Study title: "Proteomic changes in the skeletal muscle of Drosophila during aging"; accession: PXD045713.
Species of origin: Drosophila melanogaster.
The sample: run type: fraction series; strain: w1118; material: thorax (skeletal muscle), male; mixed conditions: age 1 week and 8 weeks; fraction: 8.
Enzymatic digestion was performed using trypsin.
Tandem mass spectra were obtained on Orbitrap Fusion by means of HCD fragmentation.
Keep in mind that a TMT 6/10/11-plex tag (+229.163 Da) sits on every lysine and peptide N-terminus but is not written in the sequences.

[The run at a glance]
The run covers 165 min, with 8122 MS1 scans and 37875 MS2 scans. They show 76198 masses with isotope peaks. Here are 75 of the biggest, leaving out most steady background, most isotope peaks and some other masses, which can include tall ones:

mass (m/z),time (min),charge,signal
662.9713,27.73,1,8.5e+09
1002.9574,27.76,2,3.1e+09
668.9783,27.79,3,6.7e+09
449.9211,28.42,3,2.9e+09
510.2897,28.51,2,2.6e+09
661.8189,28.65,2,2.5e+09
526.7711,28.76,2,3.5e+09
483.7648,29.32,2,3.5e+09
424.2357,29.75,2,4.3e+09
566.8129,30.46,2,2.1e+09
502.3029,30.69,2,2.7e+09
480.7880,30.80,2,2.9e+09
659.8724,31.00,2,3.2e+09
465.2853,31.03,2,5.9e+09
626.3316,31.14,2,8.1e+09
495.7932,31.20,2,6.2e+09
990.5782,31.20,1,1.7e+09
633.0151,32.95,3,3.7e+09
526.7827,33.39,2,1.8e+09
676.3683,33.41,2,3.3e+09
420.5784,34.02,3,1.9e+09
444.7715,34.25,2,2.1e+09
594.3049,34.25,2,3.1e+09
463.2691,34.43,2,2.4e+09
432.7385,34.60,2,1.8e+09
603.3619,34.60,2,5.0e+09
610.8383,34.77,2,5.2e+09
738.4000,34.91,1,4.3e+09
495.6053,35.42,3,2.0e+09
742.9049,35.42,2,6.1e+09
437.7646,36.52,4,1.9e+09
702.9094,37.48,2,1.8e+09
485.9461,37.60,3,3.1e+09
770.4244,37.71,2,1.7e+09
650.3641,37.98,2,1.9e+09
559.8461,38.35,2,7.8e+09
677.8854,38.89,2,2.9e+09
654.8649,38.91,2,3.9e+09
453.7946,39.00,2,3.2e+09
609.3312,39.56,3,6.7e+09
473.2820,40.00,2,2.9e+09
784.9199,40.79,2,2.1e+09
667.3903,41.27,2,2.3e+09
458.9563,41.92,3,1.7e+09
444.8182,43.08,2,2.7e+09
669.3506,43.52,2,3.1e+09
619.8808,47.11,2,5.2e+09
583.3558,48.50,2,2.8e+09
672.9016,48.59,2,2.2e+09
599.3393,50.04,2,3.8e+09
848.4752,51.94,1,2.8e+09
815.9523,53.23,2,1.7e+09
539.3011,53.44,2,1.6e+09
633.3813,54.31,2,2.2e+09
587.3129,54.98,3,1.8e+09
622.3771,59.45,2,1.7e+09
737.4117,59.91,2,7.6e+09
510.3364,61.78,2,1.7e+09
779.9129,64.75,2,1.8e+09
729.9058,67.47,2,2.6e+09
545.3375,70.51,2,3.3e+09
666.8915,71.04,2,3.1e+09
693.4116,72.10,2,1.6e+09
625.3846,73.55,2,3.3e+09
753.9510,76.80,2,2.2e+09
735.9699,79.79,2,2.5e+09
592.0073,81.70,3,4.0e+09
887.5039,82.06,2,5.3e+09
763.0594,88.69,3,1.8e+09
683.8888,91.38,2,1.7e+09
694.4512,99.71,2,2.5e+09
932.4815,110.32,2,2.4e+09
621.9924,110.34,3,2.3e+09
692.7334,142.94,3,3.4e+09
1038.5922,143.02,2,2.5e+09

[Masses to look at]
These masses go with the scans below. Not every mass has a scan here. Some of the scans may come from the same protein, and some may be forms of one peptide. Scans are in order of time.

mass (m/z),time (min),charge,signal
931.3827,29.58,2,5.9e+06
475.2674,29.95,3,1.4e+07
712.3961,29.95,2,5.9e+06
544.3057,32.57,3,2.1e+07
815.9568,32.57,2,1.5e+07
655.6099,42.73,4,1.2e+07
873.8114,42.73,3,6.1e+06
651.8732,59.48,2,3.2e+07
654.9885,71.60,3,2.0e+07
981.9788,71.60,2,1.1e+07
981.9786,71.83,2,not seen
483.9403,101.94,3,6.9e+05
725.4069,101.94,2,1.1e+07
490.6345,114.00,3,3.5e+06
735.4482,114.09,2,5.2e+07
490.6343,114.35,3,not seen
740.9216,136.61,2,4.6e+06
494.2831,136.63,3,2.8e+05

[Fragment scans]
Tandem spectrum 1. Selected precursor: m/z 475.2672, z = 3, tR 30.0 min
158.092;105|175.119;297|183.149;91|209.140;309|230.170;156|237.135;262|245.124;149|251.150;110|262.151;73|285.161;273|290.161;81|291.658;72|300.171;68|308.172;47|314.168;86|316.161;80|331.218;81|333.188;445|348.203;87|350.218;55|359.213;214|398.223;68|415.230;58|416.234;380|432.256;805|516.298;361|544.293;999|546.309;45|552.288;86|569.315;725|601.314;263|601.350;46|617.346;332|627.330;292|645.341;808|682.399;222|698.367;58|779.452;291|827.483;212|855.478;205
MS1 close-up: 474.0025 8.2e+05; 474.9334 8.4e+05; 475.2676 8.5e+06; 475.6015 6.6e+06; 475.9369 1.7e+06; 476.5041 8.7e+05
Fragment matches: 175.119 -> y1 +R, 262.151 -> y2 +S, 333.188 -> y3 +A, 432.256 -> y4 +V, 569.315 -> y5 +H, 285.161 -> y5++, 682.399 -> y6 +L, 779.452 -> y7 +P, 359.213 -> b1 +E, 416.234 -> b2 +G, 544.293 -> b3 +Q, 645.341 -> b4 +T, 855.478 -> b6 +PL, 546.309 -> b8++ +HV, 158.092 -> y1-NH3, 245.124 -> y2-NH3, 316.161 -> y3-NH3, 415.230 -> y4-NH3, 552.288 -> y5-NH3, 398.223 -> b2-H2O, 627.330 -> b4-H2O, 331.218 -> a1, 516.298 -> a3, 617.346 -> a4, 827.483 -> a6, 209.140 -> internal-HV-CO, 237.135 -> internal-HV, 251.150 -> internal-LH, 308.172 -> internal-HVA, 348.203 -> internal-PLH, 350.218 -> internal-LHV, 230.170 -> tag ion
Putative peptide: EGQTPLHVASR
Estimated probability: 99%

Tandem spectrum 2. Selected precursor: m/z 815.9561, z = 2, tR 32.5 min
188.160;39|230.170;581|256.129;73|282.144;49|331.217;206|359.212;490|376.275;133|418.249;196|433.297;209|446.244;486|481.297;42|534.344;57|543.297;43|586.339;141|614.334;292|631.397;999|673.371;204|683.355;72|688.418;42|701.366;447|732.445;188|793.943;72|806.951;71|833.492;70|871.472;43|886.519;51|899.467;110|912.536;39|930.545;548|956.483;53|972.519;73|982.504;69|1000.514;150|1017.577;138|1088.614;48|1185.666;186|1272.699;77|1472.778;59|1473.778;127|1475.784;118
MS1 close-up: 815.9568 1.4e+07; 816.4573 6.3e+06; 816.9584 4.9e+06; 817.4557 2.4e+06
Fragment matches: 376.275 -> y1 +K, 433.297 -> y2 +G, 534.344 -> y3 +T, 631.397 -> y4 +P, 732.445 -> y5 +T, 833.492 -> y6 +T, 930.545 -> y7 +P, 1017.577 -> y8 +S, 1088.614 -> y9 +A, 1185.666 -> y10 +P, 1272.699 -> y11 +S, 359.212 -> b1 +E, 446.244 -> b2 +S, 543.297 -> b3 +P, 614.334 -> b4 +A, 701.366 -> b5 +S, 899.467 -> b7 +PT, 1000.514 -> b8 +T, 912.536 -> y7-H2O, 683.355 -> b5-H2O, 982.504 -> b8-H2O, 331.217 -> a1, 418.249 -> a2, 586.339 -> a4, 673.371 -> a5, 871.472 -> a7, 972.519 -> a8, 806.951 -> p-H2O++, 256.129 -> internal-SPA, 230.170 -> tag ion
Putative peptide: ESPASPTTPTGK
Estimated probability: 99%

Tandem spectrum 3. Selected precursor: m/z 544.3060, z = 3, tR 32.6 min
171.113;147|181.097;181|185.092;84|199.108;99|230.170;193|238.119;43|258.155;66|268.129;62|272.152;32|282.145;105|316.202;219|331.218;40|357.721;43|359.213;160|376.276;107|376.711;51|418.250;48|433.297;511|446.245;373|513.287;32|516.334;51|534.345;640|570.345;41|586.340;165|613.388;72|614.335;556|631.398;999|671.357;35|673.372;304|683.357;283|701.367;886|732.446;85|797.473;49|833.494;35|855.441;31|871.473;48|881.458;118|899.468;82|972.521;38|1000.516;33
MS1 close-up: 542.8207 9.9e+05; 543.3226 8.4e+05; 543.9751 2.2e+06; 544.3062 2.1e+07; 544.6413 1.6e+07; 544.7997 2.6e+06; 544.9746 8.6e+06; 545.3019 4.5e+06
The same neutral mass as scan 2, in a different charge state and at about the same time. Shared peaks include scan 2's b7, b8, y1, y2, y3, y4, y5 and y6.
Fragment matches: 376.276 -> y1 +K, 433.297 -> y2 +G, 534.345 -> y3 +T, 631.398 -> y4 +P, 316.202 -> y4++, 732.446 -> y5 +T, 833.494 -> y6 +T, 359.213 -> b1 +E, 446.245 -> b2 +S, 614.335 -> b4 +PA, 701.367 -> b5 +S, 899.468 -> b7 +PT, 1000.516 -> b8 +T, 516.334 -> y3-H2O, 613.388 -> y4-H2O, 357.721 -> y5-H2O++, 683.357 -> b5-H2O, 881.458 -> b7-H2O, 331.218 -> a1, 418.250 -> a2, 586.340 -> a4, 673.372 -> a5, 871.473 -> a7, 972.521 -> a8, 171.113 -> internal-PT-CO, 181.097 -> internal-PT-H2O, 185.092 -> internal-SP, 199.108 -> internal-PT, 230.170 -> tag ion
Putative peptide: ESPASPTTPTGK
Estimated probability: 99%

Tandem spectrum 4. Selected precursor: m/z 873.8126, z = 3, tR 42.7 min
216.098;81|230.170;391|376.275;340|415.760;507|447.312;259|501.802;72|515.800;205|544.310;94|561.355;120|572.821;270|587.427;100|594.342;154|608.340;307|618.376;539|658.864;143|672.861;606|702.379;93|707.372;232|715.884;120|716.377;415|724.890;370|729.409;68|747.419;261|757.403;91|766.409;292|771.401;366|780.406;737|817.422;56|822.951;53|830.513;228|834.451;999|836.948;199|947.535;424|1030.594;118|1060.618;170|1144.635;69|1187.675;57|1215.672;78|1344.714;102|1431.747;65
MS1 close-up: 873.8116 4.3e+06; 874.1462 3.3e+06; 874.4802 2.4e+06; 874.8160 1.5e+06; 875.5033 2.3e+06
Fragment matches: 376.275 -> y1 +K, 447.312 -> y2 +A, 561.355 -> y3 +N, 618.376 -> y4 +G, 747.419 -> y5 +E, 834.451 -> y6 +S, 947.535 -> y7 +I, 1060.618 -> y8 +L, 587.427 -> b1 +K, 830.513 -> b3 +QD, 415.760 -> b3++, 1030.594 -> b5 +AE, 515.800 -> b5++, 544.310 -> b6++ +G, 1144.635 -> b7 +G, 572.821 -> b7++, 1215.672 -> b8 +A, 608.340 -> b8++, 1344.714 -> b9 +E, 672.861 -> b9++, 1431.747 -> b10 +S, 716.377 -> b10++, 780.406 -> b11++ +Q, 836.948 -> b12++ +L, 729.409 -> y5-H2O, 817.422 -> y6-NH3, 707.372 -> b10-H2O++, 771.401 -> b11-H2O++, 1187.675 -> a8, 216.098 -> internal-SQ, 230.170 -> tag ion
Putative peptide: KQDAEGGAESQLISEGNAK
Estimated probability: 99%

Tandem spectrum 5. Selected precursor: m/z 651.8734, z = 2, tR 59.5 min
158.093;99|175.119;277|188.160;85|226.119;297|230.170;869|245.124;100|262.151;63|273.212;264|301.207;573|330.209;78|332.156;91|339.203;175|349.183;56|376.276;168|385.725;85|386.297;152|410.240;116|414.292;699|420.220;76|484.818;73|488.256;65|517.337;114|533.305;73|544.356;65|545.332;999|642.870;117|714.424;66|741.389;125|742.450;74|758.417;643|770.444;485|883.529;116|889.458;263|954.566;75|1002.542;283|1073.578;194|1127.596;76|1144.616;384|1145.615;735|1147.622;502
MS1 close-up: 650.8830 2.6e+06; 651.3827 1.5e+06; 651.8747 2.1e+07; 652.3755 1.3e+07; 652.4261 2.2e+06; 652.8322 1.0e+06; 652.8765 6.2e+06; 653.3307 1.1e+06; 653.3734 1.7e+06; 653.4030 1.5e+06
Fragment matches: 175.119 -> y1 +R, 262.151 -> y2 +S, 349.183 -> y3 +S, 420.220 -> y4 +A, 533.305 -> y5 +L, 758.417 -> y7 +PQ, 889.458 -> y8 +M, 1002.542 -> y9 +L, 301.207 -> b1 +A, 414.292 -> b2 +L, 545.332 -> b3 +M, 770.444 -> b5 +PQ, 883.529 -> b6 +L, 954.566 -> b7 +A, 158.093 -> y1-NH3, 245.124 -> y2-NH3, 332.156 -> y3-NH3, 741.389 -> y7-NH3, 273.212 -> a1, 386.297 -> a2, 517.337 -> a3, 742.450 -> a5, 642.870 -> p-H2O++, 226.119 -> internal-PQ, 339.203 -> internal-PQL, 410.240 -> internal-PQLA, 230.170 -> tag ion
Putative peptide: ALMPQLASSR
Estimated probability: 99%

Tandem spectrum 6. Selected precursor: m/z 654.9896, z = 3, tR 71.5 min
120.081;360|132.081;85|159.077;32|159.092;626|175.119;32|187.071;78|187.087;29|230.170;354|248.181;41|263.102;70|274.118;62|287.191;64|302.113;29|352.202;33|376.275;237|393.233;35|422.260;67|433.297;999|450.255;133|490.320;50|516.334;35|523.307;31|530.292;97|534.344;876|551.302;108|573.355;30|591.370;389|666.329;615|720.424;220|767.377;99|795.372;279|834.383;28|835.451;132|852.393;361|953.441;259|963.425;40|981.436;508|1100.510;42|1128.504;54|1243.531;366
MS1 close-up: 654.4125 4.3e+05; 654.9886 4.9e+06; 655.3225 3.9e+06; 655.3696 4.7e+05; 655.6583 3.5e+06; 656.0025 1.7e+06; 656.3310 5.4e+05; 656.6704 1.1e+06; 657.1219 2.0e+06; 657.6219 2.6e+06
Fragment matches: 376.275 -> y1 +K, 433.297 -> y2 +G, 534.344 -> y3 +T, 720.424 -> y4 +W, 835.451 -> y5 +D, 287.191 -> b1 +G, 450.255 -> b2 +Y, 551.302 -> b3 +T, 666.329 -> b4 +D, 795.372 -> b5 +E, 852.393 -> b6 +G, 981.436 -> b7 +E, 1128.504 -> b8 +F, 1243.531 -> b9 +D, 516.334 -> y3-H2O, 352.202 -> y4-NH3++, 834.383 -> b6-H2O, 963.425 -> b7-H2O, 422.260 -> a2, 523.307 -> a3, 767.377 -> a5, 953.441 -> a7, 1100.510 -> a8, 159.077 -> internal-TG, 187.071 -> internal-EG, 263.102 -> internal-FD, 274.118 -> internal-DW-CO, 302.113 -> internal-DW, 120.081 -> imm F, 159.092 -> imm W, 230.170 -> tag ion
Putative peptide: GYTDEGEFDWTGK
Estimated probability: 99%

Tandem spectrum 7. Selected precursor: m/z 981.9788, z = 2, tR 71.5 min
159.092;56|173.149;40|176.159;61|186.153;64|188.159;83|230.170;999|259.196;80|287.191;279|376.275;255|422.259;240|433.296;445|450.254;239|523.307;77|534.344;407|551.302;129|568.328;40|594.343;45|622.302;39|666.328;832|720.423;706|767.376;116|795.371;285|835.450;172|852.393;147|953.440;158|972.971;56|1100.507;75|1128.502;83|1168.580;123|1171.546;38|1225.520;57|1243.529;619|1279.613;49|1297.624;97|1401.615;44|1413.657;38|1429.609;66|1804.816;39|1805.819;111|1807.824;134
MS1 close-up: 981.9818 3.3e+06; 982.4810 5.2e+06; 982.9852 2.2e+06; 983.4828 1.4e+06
Same neutral mass as scan 6, in a different charge state and at about the same time. The peaks in common include scan 6's b6, b8, b9, y1, y2, y3, y4 and y5.
Fragment matches: 376.275 -> y1 +K, 433.296 -> y2 +G, 534.344 -> y3 +T, 720.423 -> y4 +W, 835.450 -> y5 +D, 1168.580 -> y8 +GEF, 1297.624 -> y9 +E, 287.191 -> b1 +G, 450.254 -> b2 +Y, 551.302 -> b3 +T, 666.328 -> b4 +D, 795.371 -> b5 +E, 852.393 -> b6 +G, 1128.502 -> b8 +EF, 1243.529 -> b9 +D, 1429.609 -> b10 +W, 1279.613 -> y9-H2O, 1225.520 -> b9-H2O, 259.196 -> a1, 422.259 -> a2, 523.307 -> a3, 767.376 -> a5, 1100.507 -> a8, 1401.615 -> a10, 972.971 -> p-H2O++, 159.092 -> imm W, 230.170 -> tag ion
Putative peptide: GYTDEGEFDWTGK
Estimated probability: 99%

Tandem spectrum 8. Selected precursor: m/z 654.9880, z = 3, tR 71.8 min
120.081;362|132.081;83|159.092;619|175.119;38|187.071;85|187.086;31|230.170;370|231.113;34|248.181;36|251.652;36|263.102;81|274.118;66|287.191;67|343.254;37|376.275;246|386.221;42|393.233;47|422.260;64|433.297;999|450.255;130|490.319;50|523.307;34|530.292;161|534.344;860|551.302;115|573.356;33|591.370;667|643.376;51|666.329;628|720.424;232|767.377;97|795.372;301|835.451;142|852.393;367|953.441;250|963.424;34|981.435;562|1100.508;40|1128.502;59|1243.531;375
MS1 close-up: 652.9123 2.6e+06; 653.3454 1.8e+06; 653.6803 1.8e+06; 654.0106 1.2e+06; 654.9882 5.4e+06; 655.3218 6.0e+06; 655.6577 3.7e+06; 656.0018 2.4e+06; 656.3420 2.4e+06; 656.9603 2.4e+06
Same neutral mass as scan 7, in a different charge state and at about the same time. Shared peaks include that scan's b6, b8, b9, y1, y2, y3, y4 and y5.
Fragment matches: 376.275 -> y1 +K, 433.297 -> y2 +G, 534.344 -> y3 +T, 720.424 -> y4 +W, 835.451 -> y5 +D, 287.191 -> b1 +G, 450.255 -> b2 +Y, 551.302 -> b3 +T, 666.329 -> b4 +D, 795.372 -> b5 +E, 852.393 -> b6 +G, 981.435 -> b7 +E, 1128.502 -> b8 +F, 1243.531 -> b9 +D, 963.424 -> b7-H2O, 422.260 -> a2, 523.307 -> a3, 767.377 -> a5, 953.441 -> a7, 1100.508 -> a8, 187.071 -> internal-EG, 263.102 -> internal-FD, 120.081 -> imm F, 159.092 -> imm W, 230.170 -> tag ion
Putative peptide: GYTDEGEFDWTGK
Estimated probability: 99%

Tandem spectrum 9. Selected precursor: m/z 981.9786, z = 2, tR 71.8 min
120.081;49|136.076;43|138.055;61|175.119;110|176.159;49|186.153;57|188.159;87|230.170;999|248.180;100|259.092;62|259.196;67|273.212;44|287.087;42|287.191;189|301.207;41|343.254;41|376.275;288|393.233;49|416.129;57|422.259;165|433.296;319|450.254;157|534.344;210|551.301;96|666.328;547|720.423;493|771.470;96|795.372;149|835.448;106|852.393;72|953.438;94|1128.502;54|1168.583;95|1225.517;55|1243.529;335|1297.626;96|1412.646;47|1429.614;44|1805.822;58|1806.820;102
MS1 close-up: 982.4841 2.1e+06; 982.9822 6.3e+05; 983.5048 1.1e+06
The same precursor as scan 7 and at about the same time. Shared peaks include scan 7's b10, y1, y2, y3, y4, y5, y8 and y9.
Fragment matches: 376.275 -> y1 +K, 433.296 -> y2 +G, 534.344 -> y3 +T, 720.423 -> y4 +W, 835.448 -> y5 +D, 1168.583 -> y8 +GEF, 1297.626 -> y9 +E, 1412.646 -> y10 +D, 287.191 -> b1 +G, 450.254 -> b2 +Y, 551.301 -> b3 +T, 666.328 -> b4 +D, 795.372 -> b5 +E, 852.393 -> b6 +G, 1128.502 -> b8 +EF, 1243.529 -> b9 +D, 1429.614 -> b10 +W, 1225.517 -> b9-H2O, 259.196 -> a1, 422.259 -> a2, 120.081 -> imm F, 136.076 -> imm Y, 230.170 -> tag ion
Putative peptide: GYTDEGEFDWTGK
Estimated probability: 99%

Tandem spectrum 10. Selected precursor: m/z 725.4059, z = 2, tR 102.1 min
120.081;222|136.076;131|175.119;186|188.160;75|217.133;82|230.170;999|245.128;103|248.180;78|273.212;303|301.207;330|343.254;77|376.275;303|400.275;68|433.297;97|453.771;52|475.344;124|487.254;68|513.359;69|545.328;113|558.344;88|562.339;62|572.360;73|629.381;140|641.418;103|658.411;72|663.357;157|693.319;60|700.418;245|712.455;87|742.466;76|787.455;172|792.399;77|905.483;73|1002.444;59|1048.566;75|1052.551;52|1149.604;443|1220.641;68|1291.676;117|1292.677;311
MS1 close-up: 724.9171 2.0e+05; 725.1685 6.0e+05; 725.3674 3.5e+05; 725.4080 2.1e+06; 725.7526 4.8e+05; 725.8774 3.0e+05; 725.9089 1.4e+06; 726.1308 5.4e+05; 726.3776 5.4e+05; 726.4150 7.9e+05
Fragment matches: 175.119 -> y1 +R, 663.357 -> y6, 792.399 -> y7 +E, 905.483 -> y8 +I, 1052.551 -> y9 +F, 1149.604 -> y10 +P, 301.207 -> b1 +A, 545.328 -> b3 +PF, 658.411 -> b4 +I, 787.455 -> b5 +E, 1048.566 -> b7 +FN, 273.212 -> a1, 487.254 -> internal-PFIE, 120.081 -> imm F, 230.170 -> tag ion
Putative peptide: APFIEFNIGGR
Estimated probability: 99%

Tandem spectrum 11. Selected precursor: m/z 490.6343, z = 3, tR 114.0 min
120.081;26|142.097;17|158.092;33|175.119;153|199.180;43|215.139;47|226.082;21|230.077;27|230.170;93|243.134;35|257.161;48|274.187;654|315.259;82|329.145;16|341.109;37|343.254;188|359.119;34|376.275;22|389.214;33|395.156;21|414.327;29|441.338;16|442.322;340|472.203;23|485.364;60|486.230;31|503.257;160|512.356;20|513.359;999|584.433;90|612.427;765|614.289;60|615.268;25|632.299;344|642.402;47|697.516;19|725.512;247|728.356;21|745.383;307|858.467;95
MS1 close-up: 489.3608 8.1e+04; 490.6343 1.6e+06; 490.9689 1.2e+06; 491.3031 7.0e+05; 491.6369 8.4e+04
Fragment matches: 175.119 -> y1 +R, 274.187 -> y2 +V, 389.214 -> y3 +D, 503.257 -> y4 +N, 632.299 -> y5 +E, 745.383 -> y6 +L, 858.467 -> y7 +L, 343.254 -> b1 +I, 442.322 -> b2 +V, 513.359 -> b3 +A, 612.427 -> b4 +V, 725.512 -> b5 +L, 158.092 -> y1-NH3, 257.161 -> y2-NH3, 486.230 -> y4-NH3, 614.289 -> y5-H2O, 615.268 -> y5-NH3, 728.356 -> y6-NH3, 315.259 -> a1, 414.327 -> a2, 485.364 -> a3, 584.433 -> a4, 697.516 -> a5, 215.139 -> internal-LE-CO, 230.077 -> internal-ND, 243.134 -> internal-LE, 329.145 -> internal-NDV, 341.109 -> internal-END-H2O, 359.119 -> internal-END, 472.203 -> internal-LEND, 230.170 -> tag ion
Putative peptide: IVAVLLENDVR
Estimated probability: 99%

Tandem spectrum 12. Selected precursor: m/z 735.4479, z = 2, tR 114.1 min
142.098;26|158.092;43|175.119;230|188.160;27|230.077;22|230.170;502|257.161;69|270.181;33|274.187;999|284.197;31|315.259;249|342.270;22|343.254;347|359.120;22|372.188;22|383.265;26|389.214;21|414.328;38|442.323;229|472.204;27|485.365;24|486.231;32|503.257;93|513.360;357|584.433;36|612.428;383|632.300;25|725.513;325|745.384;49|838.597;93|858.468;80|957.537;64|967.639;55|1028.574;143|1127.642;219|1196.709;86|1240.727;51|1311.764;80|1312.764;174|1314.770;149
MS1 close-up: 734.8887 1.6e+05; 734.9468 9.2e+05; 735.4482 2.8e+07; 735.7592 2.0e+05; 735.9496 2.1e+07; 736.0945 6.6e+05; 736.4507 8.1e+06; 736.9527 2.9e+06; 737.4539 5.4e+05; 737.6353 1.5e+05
Same neutral mass as scan 11, in a different charge state and at about the same time. The peaks in common include scan 11's b5, y1, y2, y3, y4, y5, y6 and y7.
Fragment matches: 175.119 -> y1 +R, 274.187 -> y2 +V, 389.214 -> y3 +D, 503.257 -> y4 +N, 632.300 -> y5 +E, 745.384 -> y6 +L, 858.468 -> y7 +L, 957.537 -> y8 +V, 1028.574 -> y9 +A, 1127.642 -> y10 +V, 343.254 -> b1 +I, 442.323 -> b2 +V, 513.360 -> b3 +A, 612.428 -> b4 +V, 725.513 -> b5 +L, 838.597 -> b6 +L, 967.639 -> b7 +E, 1196.709 -> b9 +ND, 158.092 -> y1-NH3, 257.161 -> y2-NH3, 372.188 -> y3-NH3, 486.231 -> y4-NH3, 315.259 -> a1, 414.328 -> a2, 485.365 -> a3, 584.433 -> a4, 230.077 -> internal-ND, 270.181 -> internal-VAV, 284.197 -> internal-AVL, 359.120 -> internal-END, 383.265 -> internal-VAVL, 472.204 -> internal-LEND, 230.170 -> tag ion
Putative peptide: IVAVLLENDVR
Estimated probability: 99%

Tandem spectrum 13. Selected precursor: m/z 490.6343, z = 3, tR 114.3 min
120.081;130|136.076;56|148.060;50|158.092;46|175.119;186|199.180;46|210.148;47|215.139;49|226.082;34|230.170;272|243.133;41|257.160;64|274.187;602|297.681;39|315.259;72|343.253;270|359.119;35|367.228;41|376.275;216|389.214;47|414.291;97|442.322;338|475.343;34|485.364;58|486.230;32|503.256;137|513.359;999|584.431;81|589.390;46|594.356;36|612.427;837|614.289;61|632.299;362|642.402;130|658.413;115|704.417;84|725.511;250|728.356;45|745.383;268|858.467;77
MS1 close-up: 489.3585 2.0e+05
The same precursor as scan 11 and at about the same time. Recurring here: that scan's b5, y1, y2, y3, y4, y5, y6 and y7.
Fragment matches: 175.119 -> y1 +R, 274.187 -> y2 +V, 389.214 -> y3 +D, 503.256 -> y4 +N, 632.299 -> y5 +E, 745.383 -> y6 +L, 858.467 -> y7 +L, 343.253 -> b1 +I, 442.322 -> b2 +V, 513.359 -> b3 +A, 612.427 -> b4 +V, 725.511 -> b5 +L, 158.092 -> y1-NH3, 257.160 -> y2-NH3, 486.230 -> y4-NH3, 614.289 -> y5-H2O, 728.356 -> y6-NH3, 315.259 -> a1, 485.364 -> a3, 584.431 -> a4, 215.139 -> internal-LE-CO, 243.133 -> internal-LE, 359.119 -> internal-END, 230.170 -> tag ion
Putative peptide: IVAVLLENDVR
Estimated probability: 99%

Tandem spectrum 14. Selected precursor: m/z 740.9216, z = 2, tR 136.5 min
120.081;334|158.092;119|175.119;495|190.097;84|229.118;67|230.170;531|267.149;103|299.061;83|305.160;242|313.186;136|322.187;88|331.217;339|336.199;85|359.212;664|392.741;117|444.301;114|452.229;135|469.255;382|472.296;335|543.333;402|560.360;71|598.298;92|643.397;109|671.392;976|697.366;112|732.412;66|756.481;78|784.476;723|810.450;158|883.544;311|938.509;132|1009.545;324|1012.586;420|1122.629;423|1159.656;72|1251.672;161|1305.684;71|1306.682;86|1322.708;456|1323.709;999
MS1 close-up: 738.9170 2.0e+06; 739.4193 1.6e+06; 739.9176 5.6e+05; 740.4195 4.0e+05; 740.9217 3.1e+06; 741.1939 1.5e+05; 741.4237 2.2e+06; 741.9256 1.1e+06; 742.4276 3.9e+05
Fragment matches: 175.119 -> y1 +R, 322.187 -> y2 +F, 469.255 -> y3 +F, 598.298 -> y4 +E, 697.366 -> y5 +V, 810.450 -> y6 +L, 938.509 -> y7 +Q, 1009.545 -> y8 +A, 1122.629 -> y9 +L, 359.212 -> b1 +E, 472.296 -> b2 +L, 543.333 -> b3 +A, 671.392 -> b4 +Q, 784.476 -> b5 +L, 883.544 -> b6 +V, 1012.586 -> b7 +E, 1159.656 -> b8 +F, 158.092 -> y1-NH3, 305.160 -> y2-NH3, 452.229 -> y3-NH3, 331.217 -> a1, 444.301 -> a2, 643.397 -> a4, 756.481 -> a5, 732.412 -> p-NH3++, 229.118 -> internal-VE, 313.186 -> internal-LAQ, 120.081 -> imm F, 230.170 -> tag ion
Putative peptide: ELAQLVEFFR
Estimated probability: 99%

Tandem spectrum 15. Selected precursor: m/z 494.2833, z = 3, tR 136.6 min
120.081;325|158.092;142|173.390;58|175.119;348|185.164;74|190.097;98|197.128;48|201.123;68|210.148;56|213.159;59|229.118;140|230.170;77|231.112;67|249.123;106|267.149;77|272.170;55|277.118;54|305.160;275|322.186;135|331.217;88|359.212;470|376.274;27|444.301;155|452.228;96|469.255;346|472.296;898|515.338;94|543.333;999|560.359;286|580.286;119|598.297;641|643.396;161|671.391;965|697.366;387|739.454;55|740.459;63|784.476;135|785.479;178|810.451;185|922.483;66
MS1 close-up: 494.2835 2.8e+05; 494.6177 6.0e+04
The same neutral mass as scan 14, at another charge and at about the same time. The peaks in common include that scan's b4, b5, y1, y2, y3, y4, y5 and y6.
Fragment matches: 175.119 -> y1 +R, 322.186 -> y2 +F, 469.255 -> y3 +F, 598.297 -> y4 +E, 697.366 -> y5 +V, 810.451 -> y6 +L, 359.212 -> b1 +E, 472.296 -> b2 +L, 543.333 -> b3 +A, 671.391 -> b4 +Q, 784.476 -> b5 +L, 158.092 -> y1-NH3, 305.160 -> y2-NH3, 452.228 -> y3-NH3, 580.286 -> y4-H2O, 331.217 -> a1, 444.301 -> a2, 515.338 -> a3, 643.396 -> a4, 185.164 -> internal-LV-CO, 201.123 -> internal-VE-CO, 213.159 -> internal-LV, 229.118 -> internal-VE, 249.123 -> internal-EF-CO, 277.118 -> internal-EF, 120.081 -> imm F, 230.170 -> tag ion
Putative peptide: ELAQLVEFFR
Estimated probability: 99%

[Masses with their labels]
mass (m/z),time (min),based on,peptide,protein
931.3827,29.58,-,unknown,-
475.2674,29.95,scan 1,EGQTPLHVASR,Ank
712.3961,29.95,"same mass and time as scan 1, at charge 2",EGQTPLHVASR,Ank
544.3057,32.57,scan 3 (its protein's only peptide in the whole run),ESPASPTTPTGK,scrib (rests on one peptide)
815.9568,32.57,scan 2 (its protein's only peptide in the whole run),ESPASPTTPTGK,scrib (rests on one peptide)
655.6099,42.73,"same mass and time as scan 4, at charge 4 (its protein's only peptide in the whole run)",KQDAEGGAESQLISEGNAK,CG33090 (rests on one peptide)
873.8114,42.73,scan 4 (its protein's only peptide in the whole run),KQDAEGGAESQLISEGNAK,CG33090 (rests on one peptide)
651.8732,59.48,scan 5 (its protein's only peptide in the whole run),ALMPQLASSR,Cand1 (rests on one peptide)
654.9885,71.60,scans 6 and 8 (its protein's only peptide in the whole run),GYTDEGEFDWTGK,gish (rests on one peptide)
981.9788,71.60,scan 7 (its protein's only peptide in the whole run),GYTDEGEFDWTGK,gish (rests on one peptide)
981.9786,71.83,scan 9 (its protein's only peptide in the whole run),GYTDEGEFDWTGK,gish (rests on one peptide)
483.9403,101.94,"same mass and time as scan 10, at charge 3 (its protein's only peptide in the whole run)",APFIEFNIGGR,GEO10314p1 (Q9VQW5) (rests on one peptide)
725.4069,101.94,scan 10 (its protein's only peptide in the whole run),APFIEFNIGGR,GEO10314p1 (Q9VQW5) (rests on one peptide)
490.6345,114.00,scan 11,IVAVLLENDVR,Ank
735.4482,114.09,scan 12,IVAVLLENDVR,Ank
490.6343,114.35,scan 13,IVAVLLENDVR,Ank
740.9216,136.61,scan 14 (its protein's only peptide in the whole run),ELAQLVEFFR,CG1657 (rests on one peptide)
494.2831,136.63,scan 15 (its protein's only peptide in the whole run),ELAQLVEFFR,CG1657 (rests on one peptide)

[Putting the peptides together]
- Scans 1, 11, 12 and 13: 2 peptides of Ankyrin (Ank, Q24241). These scans cover residues 187-197 and 496-506 of its 1549 residues.